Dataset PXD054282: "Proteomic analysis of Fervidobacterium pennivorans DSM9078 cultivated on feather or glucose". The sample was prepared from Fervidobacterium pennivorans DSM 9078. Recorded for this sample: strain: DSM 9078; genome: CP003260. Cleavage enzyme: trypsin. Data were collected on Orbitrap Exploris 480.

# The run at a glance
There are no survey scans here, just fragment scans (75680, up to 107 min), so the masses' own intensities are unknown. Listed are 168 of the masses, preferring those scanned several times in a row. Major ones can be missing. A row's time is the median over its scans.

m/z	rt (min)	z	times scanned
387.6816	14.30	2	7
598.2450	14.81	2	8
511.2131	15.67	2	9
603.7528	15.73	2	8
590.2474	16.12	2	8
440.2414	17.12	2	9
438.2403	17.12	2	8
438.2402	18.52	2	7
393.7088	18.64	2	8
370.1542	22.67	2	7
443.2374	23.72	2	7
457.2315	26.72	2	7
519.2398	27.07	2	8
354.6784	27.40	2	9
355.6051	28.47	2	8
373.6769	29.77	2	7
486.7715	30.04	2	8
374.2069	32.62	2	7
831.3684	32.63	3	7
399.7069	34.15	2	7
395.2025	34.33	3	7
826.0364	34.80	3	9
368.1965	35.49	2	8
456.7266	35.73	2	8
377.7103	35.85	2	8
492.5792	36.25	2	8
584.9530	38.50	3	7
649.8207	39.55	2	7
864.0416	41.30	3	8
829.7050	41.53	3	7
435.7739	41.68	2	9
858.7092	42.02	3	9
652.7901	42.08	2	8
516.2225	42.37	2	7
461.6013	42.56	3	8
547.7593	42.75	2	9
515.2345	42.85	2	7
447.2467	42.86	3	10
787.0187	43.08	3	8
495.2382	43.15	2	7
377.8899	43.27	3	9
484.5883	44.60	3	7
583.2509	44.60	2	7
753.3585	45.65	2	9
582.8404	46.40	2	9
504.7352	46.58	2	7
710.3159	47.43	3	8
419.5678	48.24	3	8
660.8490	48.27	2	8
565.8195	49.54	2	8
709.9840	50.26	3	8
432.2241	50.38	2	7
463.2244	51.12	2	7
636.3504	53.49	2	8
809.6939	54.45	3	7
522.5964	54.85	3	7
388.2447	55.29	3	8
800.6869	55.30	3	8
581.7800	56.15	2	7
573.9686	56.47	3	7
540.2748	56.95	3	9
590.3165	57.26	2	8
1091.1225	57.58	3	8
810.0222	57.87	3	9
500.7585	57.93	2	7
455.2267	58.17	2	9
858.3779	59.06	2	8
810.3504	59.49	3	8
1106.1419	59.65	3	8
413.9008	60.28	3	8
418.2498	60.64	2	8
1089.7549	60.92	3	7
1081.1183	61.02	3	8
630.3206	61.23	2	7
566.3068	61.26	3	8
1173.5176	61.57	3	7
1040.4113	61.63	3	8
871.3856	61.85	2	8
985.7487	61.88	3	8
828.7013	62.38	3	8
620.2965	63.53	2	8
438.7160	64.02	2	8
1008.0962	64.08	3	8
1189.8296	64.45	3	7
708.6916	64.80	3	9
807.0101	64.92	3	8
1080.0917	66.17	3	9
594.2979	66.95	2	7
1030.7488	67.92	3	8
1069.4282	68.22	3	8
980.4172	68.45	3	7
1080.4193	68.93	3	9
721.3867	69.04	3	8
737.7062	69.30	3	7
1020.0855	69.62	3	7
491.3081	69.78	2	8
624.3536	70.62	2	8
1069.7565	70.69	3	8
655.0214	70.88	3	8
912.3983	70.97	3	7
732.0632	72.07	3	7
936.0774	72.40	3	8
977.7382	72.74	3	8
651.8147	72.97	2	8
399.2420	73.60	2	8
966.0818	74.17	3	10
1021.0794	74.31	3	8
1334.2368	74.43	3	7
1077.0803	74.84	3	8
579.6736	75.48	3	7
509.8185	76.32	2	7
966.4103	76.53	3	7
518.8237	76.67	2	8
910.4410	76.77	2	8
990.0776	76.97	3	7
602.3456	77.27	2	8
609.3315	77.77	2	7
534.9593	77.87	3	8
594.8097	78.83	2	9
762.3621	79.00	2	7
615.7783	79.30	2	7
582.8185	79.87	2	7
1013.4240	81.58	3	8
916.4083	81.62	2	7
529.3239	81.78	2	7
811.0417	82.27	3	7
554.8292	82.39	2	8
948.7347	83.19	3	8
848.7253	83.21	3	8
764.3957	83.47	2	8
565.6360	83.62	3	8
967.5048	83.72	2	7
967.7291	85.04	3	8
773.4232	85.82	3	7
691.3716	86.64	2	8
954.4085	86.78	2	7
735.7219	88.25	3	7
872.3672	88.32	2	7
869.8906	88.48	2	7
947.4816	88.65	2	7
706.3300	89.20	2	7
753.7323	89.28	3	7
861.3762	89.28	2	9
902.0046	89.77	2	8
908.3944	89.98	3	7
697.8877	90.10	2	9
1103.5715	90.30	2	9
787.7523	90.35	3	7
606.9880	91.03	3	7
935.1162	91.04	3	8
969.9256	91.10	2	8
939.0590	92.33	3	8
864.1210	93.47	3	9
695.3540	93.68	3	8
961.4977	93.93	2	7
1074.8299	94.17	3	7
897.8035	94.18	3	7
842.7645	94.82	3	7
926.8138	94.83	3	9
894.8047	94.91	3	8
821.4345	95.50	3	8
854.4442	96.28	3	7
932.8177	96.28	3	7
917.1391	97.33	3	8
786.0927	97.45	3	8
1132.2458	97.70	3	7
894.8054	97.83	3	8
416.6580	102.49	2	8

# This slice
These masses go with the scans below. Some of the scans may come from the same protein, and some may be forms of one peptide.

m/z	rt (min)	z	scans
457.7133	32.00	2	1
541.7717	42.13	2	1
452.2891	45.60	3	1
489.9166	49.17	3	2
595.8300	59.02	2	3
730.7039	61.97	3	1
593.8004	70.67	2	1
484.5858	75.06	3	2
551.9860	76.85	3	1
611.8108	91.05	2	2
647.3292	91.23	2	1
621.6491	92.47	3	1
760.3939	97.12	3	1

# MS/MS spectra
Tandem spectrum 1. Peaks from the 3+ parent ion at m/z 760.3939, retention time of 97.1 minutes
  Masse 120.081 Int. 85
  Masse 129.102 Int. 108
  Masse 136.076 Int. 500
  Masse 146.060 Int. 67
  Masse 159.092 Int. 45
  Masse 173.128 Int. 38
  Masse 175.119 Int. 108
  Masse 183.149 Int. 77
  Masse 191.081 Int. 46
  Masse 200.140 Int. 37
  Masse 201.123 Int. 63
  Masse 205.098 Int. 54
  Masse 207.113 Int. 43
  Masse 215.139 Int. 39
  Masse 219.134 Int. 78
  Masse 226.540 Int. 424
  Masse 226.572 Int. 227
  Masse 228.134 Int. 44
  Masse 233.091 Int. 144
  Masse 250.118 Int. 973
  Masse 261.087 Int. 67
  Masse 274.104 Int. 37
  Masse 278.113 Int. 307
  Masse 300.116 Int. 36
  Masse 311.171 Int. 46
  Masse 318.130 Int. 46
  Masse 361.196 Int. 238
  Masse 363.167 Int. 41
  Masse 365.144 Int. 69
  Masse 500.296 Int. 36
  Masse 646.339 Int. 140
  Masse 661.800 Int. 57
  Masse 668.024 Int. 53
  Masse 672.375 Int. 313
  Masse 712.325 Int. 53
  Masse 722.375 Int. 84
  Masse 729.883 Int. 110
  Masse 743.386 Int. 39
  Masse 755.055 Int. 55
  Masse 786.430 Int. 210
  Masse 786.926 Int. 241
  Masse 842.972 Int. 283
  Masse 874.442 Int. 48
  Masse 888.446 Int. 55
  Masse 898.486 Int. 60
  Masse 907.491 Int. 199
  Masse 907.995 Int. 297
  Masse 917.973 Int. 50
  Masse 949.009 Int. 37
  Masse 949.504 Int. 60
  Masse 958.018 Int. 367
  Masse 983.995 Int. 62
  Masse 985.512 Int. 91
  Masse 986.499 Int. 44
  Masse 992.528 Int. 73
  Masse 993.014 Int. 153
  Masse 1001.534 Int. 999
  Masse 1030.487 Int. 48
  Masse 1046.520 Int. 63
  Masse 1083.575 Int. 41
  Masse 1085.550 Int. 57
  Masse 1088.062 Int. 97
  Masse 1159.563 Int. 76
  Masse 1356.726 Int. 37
Ions assigned:
y1+ +R	175.12
y2+ +W	361.20
y4+ +RE	646.34
y6+ +LD	874.44
y10++	672.38
y11++ +D	729.88
y12++ +L	786.43
y13++ +I	842.97
y14++ +E	907.49
y15++ +T	958.02
y16++ +S	1001.53
y16+++	668.02
y17+++ +Y	722.38
b2+ +NY	278.11
b3+ +S	365.14
y8-NH3+	1085.55
y14-H2O++	898.49
y15-H2O++	949.01
y15-NH3++	949.50
y16-H2O++	992.53
y16-NH3++	993.01
b2-NH3+	261.09
b9-H2O+	1046.52
a2+	250.12
STE-H2O internal	300.12
STE internal	318.13
Y immonium	136.08
W immonium	159.09
y12++ M+1	786.93
y14++ M+1	908.00
Suggested sequence: NYSTEILDKIVELDREWR (confidence 0.99)
From: Serine--tRNA ligase (serS, H9U9M1)

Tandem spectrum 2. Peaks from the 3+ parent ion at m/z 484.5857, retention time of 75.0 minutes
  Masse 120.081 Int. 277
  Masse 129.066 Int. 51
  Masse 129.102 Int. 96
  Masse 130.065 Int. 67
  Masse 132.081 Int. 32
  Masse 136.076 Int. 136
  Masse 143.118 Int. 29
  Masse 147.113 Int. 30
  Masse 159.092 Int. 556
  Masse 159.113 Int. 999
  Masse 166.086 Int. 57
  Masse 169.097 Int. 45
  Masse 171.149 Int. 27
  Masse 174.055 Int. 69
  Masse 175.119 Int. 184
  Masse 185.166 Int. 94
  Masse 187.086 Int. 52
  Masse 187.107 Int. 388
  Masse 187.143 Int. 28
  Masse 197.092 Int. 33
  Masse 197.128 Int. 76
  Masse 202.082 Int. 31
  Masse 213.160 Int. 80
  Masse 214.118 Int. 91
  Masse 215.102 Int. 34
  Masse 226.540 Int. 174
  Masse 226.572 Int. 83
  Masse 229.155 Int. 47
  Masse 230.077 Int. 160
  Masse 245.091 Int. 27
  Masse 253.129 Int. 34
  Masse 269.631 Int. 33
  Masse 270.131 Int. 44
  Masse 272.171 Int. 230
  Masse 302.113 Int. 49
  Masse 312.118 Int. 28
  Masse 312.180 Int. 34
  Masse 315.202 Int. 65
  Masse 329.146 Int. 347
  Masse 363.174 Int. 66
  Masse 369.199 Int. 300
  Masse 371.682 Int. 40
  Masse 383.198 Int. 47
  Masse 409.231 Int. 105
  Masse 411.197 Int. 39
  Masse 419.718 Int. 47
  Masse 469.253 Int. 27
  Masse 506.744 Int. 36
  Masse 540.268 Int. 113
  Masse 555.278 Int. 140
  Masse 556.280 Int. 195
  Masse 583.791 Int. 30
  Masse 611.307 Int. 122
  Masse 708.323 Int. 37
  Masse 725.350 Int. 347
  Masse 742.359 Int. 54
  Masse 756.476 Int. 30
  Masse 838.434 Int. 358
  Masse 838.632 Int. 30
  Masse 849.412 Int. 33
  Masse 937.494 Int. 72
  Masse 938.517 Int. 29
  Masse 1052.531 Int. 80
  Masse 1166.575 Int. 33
Ions assigned:
y1+ +R	175.12
y2+ +P	272.17
y3+ +H	409.23
y4+ +M	540.27
y5+ +A	611.31
y6+ +N	725.35
y7+ +L	838.43
y7++	419.72
y8+ +V	937.49
y8++	469.25
y9+ +D	1052.53
y10+ +N	1166.58
y10++	583.79
b2+ +SV	187.11
y6-NH3+	708.32
b2-H2O+	169.10
a2+	159.11
VL-CO internal	185.17
ND-CO internal	202.08
VL internal	213.16
VN internal	214.12
DV internal	215.10
ND internal	230.08
VND internal	329.15
Suggested sequence: SVVNDVLNAMHPR (confidence 0.99)
From: histidine kinase (Ferpe_1932, H9UEN8)

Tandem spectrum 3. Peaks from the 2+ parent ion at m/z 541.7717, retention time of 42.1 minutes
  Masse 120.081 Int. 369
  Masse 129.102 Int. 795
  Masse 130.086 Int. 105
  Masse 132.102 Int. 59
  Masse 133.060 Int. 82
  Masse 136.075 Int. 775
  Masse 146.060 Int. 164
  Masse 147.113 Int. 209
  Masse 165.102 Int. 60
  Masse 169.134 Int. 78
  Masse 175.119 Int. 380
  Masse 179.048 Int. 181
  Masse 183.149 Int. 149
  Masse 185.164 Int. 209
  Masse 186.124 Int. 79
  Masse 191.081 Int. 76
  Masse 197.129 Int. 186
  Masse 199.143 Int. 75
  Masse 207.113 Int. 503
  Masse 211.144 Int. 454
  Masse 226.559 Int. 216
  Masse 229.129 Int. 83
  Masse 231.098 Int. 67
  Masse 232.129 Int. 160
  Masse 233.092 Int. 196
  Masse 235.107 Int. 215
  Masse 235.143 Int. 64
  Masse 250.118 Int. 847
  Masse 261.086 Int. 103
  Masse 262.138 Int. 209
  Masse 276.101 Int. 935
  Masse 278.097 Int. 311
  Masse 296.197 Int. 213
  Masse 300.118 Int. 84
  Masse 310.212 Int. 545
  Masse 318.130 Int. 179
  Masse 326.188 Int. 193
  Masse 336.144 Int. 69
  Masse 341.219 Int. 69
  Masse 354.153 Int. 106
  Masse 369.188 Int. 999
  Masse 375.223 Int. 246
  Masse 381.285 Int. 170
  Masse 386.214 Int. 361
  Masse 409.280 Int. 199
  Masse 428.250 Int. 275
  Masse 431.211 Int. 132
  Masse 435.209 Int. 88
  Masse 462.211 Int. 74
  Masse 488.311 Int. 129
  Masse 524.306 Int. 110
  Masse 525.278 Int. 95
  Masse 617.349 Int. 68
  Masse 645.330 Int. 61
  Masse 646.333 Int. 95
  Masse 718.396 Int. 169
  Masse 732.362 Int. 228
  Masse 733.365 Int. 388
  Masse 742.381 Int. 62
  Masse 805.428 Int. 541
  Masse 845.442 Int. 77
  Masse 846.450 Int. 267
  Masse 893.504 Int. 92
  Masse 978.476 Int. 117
Ions assigned:
y1+ +K	147.11
y2+ +D	262.14
y3+ +L	375.22
y4+ +I	488.31
y5+ +E	617.35
y6+ +T	718.40
y7+ +S	805.43
y1-H2O+	129.10
y1-NH3+	130.09
b2-NH3+	261.09
a2+	250.12
STE-H2O internal	300.12
STE internal	318.13
STEI internal	431.21
Y immonium	136.08
Suggested sequence: NYSTEILDK (confidence 0.99)
From: Serine--tRNA ligase (serS, H9U9M1)

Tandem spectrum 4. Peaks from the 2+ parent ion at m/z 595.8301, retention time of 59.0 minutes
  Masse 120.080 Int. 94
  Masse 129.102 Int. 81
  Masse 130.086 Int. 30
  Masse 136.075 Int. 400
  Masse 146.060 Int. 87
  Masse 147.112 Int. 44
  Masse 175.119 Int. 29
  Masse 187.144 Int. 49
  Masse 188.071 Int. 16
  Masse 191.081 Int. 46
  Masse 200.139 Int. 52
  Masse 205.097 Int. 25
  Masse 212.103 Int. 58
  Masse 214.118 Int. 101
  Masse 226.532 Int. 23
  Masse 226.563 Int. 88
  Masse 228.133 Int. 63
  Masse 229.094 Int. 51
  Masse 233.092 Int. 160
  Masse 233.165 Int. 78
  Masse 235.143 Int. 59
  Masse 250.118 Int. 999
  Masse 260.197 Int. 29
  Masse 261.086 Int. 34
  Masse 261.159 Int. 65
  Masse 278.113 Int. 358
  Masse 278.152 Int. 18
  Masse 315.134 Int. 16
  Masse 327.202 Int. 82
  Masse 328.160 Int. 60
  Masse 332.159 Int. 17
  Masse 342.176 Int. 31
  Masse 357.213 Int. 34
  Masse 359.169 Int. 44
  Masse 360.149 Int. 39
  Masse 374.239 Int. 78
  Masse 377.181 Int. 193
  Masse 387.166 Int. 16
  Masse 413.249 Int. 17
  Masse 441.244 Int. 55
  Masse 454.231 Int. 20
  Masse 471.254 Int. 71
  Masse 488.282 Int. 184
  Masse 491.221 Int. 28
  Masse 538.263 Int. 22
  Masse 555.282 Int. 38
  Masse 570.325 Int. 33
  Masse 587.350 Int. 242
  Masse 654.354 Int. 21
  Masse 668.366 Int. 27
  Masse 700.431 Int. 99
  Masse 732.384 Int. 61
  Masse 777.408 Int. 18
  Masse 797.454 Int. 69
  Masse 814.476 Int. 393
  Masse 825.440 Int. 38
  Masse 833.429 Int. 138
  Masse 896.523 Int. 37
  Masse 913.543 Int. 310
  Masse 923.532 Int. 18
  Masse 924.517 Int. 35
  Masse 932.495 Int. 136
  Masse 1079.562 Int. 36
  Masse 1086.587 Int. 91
Ions assigned:
y1+ +K	147.11
y2+ +L	260.20
y3+ +N	374.24
y4+ +N	488.28
y5+ +V	587.35
y6+ +I	700.43
y7+ +N	814.48
y8+ +V	913.54
b2+ +NY	278.11
b3+ +V	377.18
b4+ +N	491.22
y1-H2O+	129.10
y1-NH3+	130.09
y3-NH3+	357.21
y4-NH3+	471.25
y5-NH3+	570.33
y7-NH3+	797.45
y8-NH3+	896.52
b2-NH3+	261.09
b3-H2O+	359.17
a2+	250.12
NI-CO internal	200.14
VN internal	214.12
NI internal	228.13
NN internal	229.09
VNI internal	327.20
VNN internal	328.16
NNL internal	342.18
NIVN internal	441.24
Y immonium	136.08
Suggested sequence: NYVNIVNNLK (confidence 0.99)
From: Serine--tRNA ligase (serS, H9U9M1)
Apparently also in the isolation window: IFVTGC[Carbamidomethyl]LVQR/2 at m/z 596.83, with y1+ 175.12, b2+ 261.16, y6+ 732.38, y7+ 833.43, y8+ 932.50, y9+ 1079.56

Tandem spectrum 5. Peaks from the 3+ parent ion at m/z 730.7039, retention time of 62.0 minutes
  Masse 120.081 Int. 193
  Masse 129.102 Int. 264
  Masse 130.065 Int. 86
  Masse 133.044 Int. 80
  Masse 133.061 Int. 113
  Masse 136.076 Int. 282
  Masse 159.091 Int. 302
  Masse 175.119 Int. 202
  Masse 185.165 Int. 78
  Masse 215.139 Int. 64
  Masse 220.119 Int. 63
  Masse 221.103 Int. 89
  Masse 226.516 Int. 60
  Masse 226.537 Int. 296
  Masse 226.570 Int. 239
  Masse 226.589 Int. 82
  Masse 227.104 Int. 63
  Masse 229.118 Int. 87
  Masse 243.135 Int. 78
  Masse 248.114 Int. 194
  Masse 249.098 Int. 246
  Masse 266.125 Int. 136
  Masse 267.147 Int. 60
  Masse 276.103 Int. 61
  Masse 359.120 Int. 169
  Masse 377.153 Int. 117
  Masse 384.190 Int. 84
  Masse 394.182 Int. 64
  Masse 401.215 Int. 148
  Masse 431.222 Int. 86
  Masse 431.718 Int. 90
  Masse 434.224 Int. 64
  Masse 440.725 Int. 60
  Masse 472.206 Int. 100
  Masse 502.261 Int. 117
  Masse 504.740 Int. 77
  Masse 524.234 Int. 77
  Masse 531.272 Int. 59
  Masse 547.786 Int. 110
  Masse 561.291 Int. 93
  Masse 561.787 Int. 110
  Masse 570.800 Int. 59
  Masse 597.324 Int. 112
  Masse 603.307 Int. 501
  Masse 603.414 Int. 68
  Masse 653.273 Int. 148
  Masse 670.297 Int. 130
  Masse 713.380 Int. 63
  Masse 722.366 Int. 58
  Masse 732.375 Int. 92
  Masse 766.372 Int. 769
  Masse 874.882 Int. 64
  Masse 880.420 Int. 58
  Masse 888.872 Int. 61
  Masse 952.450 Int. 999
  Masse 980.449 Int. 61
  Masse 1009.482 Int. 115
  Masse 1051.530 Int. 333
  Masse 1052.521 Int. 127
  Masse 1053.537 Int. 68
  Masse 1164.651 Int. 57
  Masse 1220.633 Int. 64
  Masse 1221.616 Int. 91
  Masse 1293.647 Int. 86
Ions assigned:
y1+ +R	175.12
y3+ +PE	401.22
y4+ +T	502.26
y5+ +T	603.31
y6+ +Y	766.37
y7+ +W	952.45
y8+ +V	1051.53
y10+ +EL	1293.65
b2+ +QH	266.13
b3+ +Q	394.18
b5+ +FE	670.30
y3-NH3+	384.19
b2-H2O+	248.11
b2-NH3+	249.10
b3-NH3+	377.15
b5-NH3+	653.27
b7-NH3++	440.73
b8-NH3+	1009.48
b9-H2O++	561.29
b9-NH3++	561.79
b10-H2O+	1220.63
b10-NH3+	1221.62
EL-CO internal	215.14
PE internal	227.10
VE internal	229.12
EL internal	243.14
F immonium	120.08
Y immonium	136.08
W immonium	159.09
Suggested sequence: QHQFEKVELVWYTTPER (confidence 0.99)
From: Serine--tRNA ligase (serS, H9U9M1)

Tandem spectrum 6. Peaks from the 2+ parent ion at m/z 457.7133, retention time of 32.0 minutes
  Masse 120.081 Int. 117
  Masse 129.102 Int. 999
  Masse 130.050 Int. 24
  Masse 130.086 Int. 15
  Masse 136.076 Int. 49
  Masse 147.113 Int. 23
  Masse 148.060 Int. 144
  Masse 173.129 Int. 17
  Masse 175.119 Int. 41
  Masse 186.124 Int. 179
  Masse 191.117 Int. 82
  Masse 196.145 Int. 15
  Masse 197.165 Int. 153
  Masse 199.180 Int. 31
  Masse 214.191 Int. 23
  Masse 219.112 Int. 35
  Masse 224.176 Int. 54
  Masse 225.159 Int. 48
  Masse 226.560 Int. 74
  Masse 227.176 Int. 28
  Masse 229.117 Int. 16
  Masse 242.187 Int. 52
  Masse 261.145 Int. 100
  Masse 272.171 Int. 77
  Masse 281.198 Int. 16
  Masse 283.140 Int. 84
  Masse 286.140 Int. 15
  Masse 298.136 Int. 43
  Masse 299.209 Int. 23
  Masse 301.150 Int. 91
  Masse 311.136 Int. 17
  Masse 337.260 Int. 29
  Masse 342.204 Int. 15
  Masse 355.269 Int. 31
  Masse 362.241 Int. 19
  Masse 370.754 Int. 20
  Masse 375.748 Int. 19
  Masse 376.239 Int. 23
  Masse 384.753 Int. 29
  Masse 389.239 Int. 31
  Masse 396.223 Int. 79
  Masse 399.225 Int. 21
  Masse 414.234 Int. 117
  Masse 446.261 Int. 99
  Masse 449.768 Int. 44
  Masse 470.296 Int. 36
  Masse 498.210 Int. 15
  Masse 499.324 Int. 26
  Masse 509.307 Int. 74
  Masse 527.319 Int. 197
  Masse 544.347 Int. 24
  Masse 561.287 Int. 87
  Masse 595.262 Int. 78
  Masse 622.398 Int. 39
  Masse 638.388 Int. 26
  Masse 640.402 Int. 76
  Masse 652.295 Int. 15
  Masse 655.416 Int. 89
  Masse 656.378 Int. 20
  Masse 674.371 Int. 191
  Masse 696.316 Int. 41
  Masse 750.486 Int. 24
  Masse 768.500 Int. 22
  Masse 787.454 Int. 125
Ions assigned:
y1+ +R	175.12
y3+ +C[Carbamidomethyl]Y	498.21
y4+ +P	595.26
y4++	298.14
y5+ +T	696.32
b2+ +AF	219.11
a2+	191.12
F immonium	120.08
Y immonium	136.08
Suggested sequence: AFTPC[Carbamidomethyl]YR (confidence 0.40)
From: Serine--tRNA ligase (serS, H9U9M1), if the peptide is right

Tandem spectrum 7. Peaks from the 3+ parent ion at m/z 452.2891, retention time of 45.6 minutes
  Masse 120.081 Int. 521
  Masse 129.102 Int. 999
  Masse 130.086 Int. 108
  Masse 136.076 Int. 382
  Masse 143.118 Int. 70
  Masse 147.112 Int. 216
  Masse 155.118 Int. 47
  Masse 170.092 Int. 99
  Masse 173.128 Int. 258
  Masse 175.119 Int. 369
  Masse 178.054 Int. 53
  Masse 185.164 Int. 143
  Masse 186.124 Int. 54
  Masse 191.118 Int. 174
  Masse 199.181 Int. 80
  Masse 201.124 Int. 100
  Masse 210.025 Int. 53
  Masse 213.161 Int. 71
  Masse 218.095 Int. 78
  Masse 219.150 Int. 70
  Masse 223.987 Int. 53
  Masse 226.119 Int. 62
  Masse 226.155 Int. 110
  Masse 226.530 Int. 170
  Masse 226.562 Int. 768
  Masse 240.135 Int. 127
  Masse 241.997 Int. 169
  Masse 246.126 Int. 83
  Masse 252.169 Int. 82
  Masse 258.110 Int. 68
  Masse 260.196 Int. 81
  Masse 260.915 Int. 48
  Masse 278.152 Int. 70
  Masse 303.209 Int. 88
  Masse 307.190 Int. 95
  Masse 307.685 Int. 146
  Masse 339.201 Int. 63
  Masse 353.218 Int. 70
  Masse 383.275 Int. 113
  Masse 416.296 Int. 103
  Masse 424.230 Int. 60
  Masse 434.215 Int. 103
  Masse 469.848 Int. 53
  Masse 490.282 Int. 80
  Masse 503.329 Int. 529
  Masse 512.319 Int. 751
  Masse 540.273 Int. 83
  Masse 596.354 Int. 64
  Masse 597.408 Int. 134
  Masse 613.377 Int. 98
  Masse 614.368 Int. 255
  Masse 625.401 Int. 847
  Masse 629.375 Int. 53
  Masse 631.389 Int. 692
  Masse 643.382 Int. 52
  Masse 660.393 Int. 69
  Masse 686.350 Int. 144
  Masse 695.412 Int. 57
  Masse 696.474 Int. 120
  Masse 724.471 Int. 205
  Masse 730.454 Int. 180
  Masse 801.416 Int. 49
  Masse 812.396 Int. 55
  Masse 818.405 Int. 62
Ions assigned:
y1+ +R	175.12
y2+ +K	303.21
y3+ +L	416.30
y4+ +S	503.33
y4++	252.17
y5+ +Q	631.39
y6+ +V	730.45
b3+ +RII	383.28
b4+ +E	512.32
b5+ +L	625.40
b6+ +V	724.47
y5-H2O+	613.38
y5-NH3+	614.37
y5-H2O++	307.19
y5-NH3++	307.69
a5+	597.41
a6+	696.47
SL-CO internal	173.13
LV-CO internal	185.16
SL internal	201.12
LV internal	213.16
Suggested sequence: RIIELVQSLKR (confidence 0.99)
From: histidine kinase (Ferpe_1932, H9UEN8)

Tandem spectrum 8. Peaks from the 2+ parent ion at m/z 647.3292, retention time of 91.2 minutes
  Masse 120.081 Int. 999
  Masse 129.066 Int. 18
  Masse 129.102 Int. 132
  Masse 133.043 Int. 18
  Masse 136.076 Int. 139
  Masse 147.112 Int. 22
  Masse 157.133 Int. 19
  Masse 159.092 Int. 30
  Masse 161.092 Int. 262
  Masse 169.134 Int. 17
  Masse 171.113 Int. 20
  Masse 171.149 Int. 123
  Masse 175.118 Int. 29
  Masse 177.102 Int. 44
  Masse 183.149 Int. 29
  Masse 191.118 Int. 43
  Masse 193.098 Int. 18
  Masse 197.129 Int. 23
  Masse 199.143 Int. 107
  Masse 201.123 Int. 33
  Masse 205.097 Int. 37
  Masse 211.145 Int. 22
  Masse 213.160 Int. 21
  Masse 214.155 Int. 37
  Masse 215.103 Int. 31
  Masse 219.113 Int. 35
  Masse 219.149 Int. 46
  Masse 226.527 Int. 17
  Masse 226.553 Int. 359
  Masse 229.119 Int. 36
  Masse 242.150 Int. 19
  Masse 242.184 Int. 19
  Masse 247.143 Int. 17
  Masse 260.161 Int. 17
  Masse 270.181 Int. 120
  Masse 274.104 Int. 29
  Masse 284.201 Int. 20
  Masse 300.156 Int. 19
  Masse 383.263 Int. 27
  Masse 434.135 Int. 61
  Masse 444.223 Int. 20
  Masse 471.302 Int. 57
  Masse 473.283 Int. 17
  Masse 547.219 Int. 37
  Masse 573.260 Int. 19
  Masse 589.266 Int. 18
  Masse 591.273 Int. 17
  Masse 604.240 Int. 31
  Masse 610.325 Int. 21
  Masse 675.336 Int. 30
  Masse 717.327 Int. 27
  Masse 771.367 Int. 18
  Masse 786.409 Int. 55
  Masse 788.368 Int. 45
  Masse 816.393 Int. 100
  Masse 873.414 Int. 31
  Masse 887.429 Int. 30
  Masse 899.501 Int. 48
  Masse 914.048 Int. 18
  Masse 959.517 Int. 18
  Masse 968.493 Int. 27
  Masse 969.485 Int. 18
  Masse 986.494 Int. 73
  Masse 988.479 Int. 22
Ions assigned:
y2+ +AA	161.09
b2+ +VV	199.14
b3+ +A	270.18
b4+ +L	383.26
b8+	816.39
b10+ +LG	986.49
b10-H2O+	968.49
a2+	171.15
a3+	242.18
VA internal	171.11
GF-CO internal	177.10
FA-CO internal	191.12
DL-CO internal	201.12
GF internal	205.10
FA internal	219.11
DL internal	229.12
TGD internal	274.10
C[Carbamidomethyl]TGD internal	434.14
F immonium	120.08
C(cam) immonium	133.04
Suggested sequence: VVALC[Carbamidomethyl]TGDLGFAA (confidence 0.98)
From: Serine--tRNA ligase (serS, H9U9M1)

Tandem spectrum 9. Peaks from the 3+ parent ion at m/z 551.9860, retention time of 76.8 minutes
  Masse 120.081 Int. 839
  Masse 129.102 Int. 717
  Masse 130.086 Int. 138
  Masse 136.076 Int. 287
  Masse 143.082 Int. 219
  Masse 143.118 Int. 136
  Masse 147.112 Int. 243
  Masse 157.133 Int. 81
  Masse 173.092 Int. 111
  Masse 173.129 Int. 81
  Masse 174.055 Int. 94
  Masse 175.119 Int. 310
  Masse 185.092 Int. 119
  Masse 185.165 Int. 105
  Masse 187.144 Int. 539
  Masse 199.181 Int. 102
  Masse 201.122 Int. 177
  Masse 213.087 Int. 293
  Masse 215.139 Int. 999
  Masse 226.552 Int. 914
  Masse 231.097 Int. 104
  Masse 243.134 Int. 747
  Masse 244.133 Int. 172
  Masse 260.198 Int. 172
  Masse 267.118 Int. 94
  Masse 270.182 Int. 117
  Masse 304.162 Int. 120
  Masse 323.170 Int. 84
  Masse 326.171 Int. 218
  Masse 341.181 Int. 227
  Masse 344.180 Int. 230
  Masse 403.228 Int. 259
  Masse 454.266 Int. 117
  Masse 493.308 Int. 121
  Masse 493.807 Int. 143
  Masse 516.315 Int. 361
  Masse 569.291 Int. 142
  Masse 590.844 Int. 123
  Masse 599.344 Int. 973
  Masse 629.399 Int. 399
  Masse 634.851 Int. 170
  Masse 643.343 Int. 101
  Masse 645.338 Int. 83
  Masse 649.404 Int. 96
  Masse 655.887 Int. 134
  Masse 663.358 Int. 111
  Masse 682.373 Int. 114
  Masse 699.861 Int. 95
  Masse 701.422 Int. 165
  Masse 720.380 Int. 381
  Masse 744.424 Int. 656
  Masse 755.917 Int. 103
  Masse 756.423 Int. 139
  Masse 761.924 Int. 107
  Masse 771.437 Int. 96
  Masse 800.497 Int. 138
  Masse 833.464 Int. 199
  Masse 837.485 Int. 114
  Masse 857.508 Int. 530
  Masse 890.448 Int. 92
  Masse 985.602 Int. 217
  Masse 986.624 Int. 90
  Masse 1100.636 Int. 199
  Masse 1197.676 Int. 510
Ions assigned:
y1+ +R	175.12
y2+ +E	304.16
y3+ +V	403.23
y4+ +L	516.32
y5+ +I	629.40
y6+ +D	744.42
y7+ +L	857.51
y8+ +K	985.60
y8++	493.31
y9+ +D	1100.64
y10+ +P	1197.68
y10++	599.34
y11++ +L	655.89
b2+ +IE	243.13
b3+ +T	344.18
y13-H2O++	761.92
b3-H2O+	326.17
a2+	215.14
PD-CO internal	185.09
PD internal	213.09
ET internal	231.10
PDK internal	341.18
LPDK internal	454.27
PDKLD internal	569.29
PDKLDI internal	682.37
y8++ M+1	493.81
Suggested sequence: IETLPDKLDILVER (confidence 0.99)
From: CinA-like protein (Ferpe_1812, H9UEC2)

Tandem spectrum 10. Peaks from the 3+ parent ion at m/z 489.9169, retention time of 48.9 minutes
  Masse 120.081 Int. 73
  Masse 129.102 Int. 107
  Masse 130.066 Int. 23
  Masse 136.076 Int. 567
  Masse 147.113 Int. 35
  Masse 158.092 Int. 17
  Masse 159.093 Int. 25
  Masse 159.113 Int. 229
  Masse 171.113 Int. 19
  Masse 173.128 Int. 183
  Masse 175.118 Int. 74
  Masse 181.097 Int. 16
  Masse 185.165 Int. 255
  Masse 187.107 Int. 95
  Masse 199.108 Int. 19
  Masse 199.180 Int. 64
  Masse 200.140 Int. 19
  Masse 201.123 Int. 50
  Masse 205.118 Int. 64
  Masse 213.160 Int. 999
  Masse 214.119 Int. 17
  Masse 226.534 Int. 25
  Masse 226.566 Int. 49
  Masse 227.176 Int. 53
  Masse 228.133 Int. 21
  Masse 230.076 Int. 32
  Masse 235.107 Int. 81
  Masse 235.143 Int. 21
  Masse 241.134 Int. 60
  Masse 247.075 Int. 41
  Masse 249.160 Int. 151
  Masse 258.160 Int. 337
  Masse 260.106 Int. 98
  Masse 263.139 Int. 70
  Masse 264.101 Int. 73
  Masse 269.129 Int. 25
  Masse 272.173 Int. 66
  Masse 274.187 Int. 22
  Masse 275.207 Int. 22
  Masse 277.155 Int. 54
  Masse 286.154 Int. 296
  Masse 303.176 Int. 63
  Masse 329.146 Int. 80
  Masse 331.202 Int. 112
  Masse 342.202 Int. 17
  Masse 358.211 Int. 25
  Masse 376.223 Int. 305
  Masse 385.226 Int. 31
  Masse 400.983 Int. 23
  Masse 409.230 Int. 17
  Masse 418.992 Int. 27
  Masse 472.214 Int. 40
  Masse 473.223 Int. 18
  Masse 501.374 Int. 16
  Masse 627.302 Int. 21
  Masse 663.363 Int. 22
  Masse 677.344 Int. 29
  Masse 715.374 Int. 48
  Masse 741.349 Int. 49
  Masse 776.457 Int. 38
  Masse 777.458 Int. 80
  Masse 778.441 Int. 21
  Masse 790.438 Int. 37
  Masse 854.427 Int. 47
Relative to scan 2, the neutral mass is about 15.99 Da heavier. The peaks in common include scan 2's b2+, y1+, y2+ and y3+. Shifted by that mass: scan 2's y5+ to 627.30, y6+ to 741.35, y7+ to 854.43.
Ions assigned:
y1+ +R	175.12
y2+ +P	272.17
y3+ +H	409.23
y3++	205.12
y5+ +AM[Oxidation]	627.30
y6+ +N	741.35
y7+ +L	854.43
b2+ +SV	187.11
y1-NH3+	158.09
y6-CH4SO+	677.34
a2+	159.11
Suggested sequence: SVVNDVLNAM[Oxidation]HPR (confidence 0.90)
From: histidine kinase (Ferpe_1932, H9UEN8)

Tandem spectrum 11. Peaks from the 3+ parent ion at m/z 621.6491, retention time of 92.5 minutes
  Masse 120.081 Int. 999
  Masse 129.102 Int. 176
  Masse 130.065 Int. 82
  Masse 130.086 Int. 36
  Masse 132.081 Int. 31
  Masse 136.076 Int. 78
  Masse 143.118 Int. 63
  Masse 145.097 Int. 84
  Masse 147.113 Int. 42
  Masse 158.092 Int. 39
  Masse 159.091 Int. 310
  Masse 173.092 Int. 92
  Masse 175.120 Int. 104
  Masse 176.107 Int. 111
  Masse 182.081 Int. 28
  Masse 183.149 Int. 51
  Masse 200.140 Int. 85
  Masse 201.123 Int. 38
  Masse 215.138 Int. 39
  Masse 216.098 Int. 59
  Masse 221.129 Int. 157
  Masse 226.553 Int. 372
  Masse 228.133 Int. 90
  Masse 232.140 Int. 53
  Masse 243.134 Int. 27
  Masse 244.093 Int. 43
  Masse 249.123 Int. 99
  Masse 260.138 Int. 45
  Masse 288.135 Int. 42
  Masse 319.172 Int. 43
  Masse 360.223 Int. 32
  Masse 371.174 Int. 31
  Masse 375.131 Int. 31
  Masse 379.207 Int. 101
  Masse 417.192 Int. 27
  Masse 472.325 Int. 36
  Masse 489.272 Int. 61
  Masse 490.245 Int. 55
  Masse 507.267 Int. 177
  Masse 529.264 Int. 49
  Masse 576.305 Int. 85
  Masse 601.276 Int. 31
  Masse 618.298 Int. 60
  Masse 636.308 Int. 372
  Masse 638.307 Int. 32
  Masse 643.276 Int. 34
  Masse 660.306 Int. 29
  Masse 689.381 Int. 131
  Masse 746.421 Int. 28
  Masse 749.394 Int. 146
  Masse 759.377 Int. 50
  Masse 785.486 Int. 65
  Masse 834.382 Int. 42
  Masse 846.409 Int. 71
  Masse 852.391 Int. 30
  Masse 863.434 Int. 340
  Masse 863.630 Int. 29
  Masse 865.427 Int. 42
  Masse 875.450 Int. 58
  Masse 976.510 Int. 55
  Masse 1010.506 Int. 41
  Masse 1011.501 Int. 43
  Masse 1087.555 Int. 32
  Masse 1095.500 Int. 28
Ions assigned:
y1+ +K	147.11
y3+ +NV	360.22
y6+ +SEI	689.38
y7+ +W	875.45
y8+ +T	976.51
b2+ +TA	173.09
b5+ +LNE	529.26
b6+ +M	660.31
b7+ +V	759.38
y1-H2O+	129.10
y1-NH3+	130.09
y9-NH3+	1087.56
b6-NH3+	643.28
a2+	145.10
W immonium	159.09
Suggested sequence: TALNEMVQTWSEINVK (confidence 0.99)
From: histidine kinase (Ferpe_1932, H9UEN8)
Apparently also in the isolation window: FTWTTNTFNIEQFGR/3 at m/z 621.30, with y1+ 175.12, y2+ 232.14, b2+ 249.12, y3+ 379.21, y4+ 507.27, y5+ 636.31, y6+ 749.39, b7+ 852.39, y7+ 863.43, y8+ 1010.51

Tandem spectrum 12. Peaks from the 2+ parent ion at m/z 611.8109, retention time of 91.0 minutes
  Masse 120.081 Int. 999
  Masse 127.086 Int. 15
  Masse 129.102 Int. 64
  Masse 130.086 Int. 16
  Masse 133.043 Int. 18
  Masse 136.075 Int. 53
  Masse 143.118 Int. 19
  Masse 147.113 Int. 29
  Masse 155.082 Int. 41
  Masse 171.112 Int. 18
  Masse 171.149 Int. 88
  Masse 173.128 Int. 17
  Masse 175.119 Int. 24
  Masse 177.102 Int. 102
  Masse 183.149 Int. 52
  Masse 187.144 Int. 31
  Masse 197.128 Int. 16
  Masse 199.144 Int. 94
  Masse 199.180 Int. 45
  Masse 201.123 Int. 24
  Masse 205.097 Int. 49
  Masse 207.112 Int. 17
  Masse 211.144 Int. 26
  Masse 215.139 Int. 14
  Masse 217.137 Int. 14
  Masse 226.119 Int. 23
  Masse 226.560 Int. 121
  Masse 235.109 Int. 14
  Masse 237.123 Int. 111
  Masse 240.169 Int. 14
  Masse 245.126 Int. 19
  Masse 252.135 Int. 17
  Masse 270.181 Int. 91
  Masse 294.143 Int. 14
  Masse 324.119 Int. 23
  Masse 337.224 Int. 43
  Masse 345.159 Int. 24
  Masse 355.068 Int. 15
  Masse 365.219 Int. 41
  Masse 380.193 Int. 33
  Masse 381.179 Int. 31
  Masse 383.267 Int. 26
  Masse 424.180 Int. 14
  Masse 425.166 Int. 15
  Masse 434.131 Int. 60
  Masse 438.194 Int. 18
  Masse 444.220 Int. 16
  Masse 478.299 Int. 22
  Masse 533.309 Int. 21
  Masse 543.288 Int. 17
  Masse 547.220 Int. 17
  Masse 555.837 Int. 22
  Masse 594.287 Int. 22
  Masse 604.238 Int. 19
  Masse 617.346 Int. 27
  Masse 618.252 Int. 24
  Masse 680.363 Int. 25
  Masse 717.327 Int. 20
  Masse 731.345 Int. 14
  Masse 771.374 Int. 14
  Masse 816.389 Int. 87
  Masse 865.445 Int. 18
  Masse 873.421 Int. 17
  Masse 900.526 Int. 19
Compared with scan 8, this peptide measures about 71.04 Da lighter. Shared peaks include that scan's b2+, b3+, b4+ and b8+.
Ions assigned:
y2+ +FA	237.12
y3+ +G	294.14
b2+ +VV	199.14
b3+ +A	270.18
b4+ +L	383.27
b5+ +C[Carbamidomethyl]	543.29
b8+ +TGD	816.39
a2+	171.15
VA-CO internal	143.12
VA internal	171.11
GF-CO internal	177.10
GF internal	205.10
ALC[Carbamidomethyl] internal	345.16
C[Carbamidomethyl]TGD internal	434.13
F immonium	120.08
C(cam) immonium	133.04
Suggested sequence: VVALC[Carbamidomethyl]TGDLGFA (confidence 0.99)
From: Serine--tRNA ligase (serS, H9U9M1)

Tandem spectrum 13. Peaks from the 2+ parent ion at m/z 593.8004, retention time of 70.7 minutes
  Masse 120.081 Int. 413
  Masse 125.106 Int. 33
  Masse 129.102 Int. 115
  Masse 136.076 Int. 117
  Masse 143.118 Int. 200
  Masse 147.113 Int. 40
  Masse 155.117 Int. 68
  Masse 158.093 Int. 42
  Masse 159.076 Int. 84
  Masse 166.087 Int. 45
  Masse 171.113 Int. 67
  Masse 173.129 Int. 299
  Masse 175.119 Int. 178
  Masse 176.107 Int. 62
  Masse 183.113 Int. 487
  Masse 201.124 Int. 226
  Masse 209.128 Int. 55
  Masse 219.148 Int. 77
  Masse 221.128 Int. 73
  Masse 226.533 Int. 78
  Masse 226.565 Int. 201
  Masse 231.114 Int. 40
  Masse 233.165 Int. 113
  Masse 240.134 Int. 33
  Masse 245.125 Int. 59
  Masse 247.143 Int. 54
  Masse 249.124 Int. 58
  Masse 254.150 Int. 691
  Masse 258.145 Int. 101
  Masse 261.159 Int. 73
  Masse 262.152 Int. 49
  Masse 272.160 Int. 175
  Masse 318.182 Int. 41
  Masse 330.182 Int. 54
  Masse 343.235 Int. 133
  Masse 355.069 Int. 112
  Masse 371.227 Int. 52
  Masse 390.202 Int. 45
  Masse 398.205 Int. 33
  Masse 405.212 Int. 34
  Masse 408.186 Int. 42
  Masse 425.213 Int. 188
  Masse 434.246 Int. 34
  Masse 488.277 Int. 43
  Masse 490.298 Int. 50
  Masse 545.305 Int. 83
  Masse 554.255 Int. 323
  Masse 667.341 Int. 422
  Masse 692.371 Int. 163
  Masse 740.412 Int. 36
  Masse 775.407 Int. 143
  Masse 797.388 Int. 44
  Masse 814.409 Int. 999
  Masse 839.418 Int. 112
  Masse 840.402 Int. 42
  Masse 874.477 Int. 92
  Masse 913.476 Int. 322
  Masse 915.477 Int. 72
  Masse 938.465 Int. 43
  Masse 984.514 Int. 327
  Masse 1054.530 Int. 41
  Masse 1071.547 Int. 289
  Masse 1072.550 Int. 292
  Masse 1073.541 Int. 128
Ions assigned:
y1+ +R	175.12
y4+ +EIA	488.28
y5+ +G	545.31
y6+ +F	692.37
y7+ +M[Oxidation]	839.42
y8+ +V	938.47
b2+ +FT	249.12
y1-NH3+	158.09
y7-CH4SO+	775.41
y8-CH4SO+	874.48
b2-H2O+	231.11
b3-H2O+	330.18
a2+	221.13
F immonium	120.08
Suggested sequence: FTVM[Oxidation]FGEIAR (confidence 0.90)
From: Serine--tRNA ligase (serS, H9U9M1)
Apparently also in the isolation window: LSAVFLEYSR/2 at m/z 592.82, with b2+ 201.12, y2+ 262.15, b3+ 272.16, b4+ 371.23, y3+ 425.21, y4+ 554.26, y5+ 667.34, y6+ 814.41, y7+ 913.48, y8+ 984.51, y9+ 1071.55

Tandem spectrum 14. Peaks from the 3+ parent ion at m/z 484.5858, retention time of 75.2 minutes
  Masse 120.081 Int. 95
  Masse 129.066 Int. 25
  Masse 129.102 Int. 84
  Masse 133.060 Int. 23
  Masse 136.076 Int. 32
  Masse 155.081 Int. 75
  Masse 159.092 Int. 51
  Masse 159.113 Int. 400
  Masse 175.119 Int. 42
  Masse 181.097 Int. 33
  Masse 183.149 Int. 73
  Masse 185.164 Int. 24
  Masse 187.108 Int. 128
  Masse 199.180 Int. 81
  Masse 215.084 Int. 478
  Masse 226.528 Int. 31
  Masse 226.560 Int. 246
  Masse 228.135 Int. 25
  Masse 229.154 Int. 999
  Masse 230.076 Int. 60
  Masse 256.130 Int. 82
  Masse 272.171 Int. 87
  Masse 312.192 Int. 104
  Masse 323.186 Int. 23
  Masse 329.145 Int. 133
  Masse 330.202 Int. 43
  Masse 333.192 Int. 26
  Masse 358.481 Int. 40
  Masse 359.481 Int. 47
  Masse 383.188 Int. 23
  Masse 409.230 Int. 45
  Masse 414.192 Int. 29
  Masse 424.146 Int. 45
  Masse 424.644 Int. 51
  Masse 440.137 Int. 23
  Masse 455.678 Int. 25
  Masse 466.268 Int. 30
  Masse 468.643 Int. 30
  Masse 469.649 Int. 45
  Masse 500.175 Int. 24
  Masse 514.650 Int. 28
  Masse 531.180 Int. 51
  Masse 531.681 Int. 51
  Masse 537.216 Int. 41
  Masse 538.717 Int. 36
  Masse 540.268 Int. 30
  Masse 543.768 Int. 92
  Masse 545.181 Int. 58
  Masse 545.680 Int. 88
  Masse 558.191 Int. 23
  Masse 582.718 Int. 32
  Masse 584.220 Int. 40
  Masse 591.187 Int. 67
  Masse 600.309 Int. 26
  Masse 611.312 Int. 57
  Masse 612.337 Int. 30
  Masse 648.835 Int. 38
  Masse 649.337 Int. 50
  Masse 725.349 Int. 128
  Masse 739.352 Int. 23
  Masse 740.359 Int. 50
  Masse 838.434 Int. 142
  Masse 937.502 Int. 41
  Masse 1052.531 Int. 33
Same precursor as scan 2 and at about the same time. Shared peaks include scan 2's y2+, y3+, y4+, y5+, y6+, y7+, y8+ and y9+.
Ions assigned:
y1+ +R	175.12
y2+ +P	272.17
y3+ +H	409.23
y4+ +M	540.27
y5+ +A	611.31
y6+ +N	725.35
y7+ +L	838.43
y8+ +V	937.50
y9+ +D	1052.53
b2+ +SV	187.11
b4-NH3+	383.19
a2+	159.11
VND internal	329.15
Suggested sequence: SVVNDVLNAMHPR (confidence 0.99)
From: histidine kinase (Ferpe_1932, H9UEN8)

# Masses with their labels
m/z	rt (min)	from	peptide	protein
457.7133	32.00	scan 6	AFTPC[Carbamidomethyl]YR (only a guess)	serS, if the peptide is right
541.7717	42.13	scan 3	NYSTEILDK	serS
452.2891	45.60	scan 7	RIIELVQSLKR	histidine kinase (H9UEN8)
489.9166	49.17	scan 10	SVVNDVLNAM[Oxidation]HPR	histidine kinase (H9UEN8)
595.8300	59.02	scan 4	NYVNIVNNLK	serS
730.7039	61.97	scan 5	QHQFEKVELVWYTTPER	serS
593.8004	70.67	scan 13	FTVM[Oxidation]FGEIAR	serS
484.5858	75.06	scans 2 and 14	SVVNDVLNAMHPR	histidine kinase (H9UEN8)
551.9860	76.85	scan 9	IETLPDKLDILVER	CinA-like protein (H9UEC2)
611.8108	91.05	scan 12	VVALC[Carbamidomethyl]TGDLGFA	serS
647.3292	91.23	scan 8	VVALC[Carbamidomethyl]TGDLGFAA	serS
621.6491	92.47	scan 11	TALNEMVQTWSEINVK	histidine kinase (H9UEN8)
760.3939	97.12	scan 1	NYSTEILDKIVELDREWR	serS

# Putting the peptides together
- Scans 1, 3, 4, 5, 8, 12 and 13: 7 peptides of Serine--tRNA ligase (serS, H9U9M1). These scans cover residues 22-49, 165-174, 279-295 and 320-332 of its 426 residues. Scan 6 may belong here too.
- Scans 2, 7, 10, 11 and 14: 3 peptides of histidine kinase (Ferpe_1932, H9UEN8). These scans cover residues 273-312 of its 451 residues.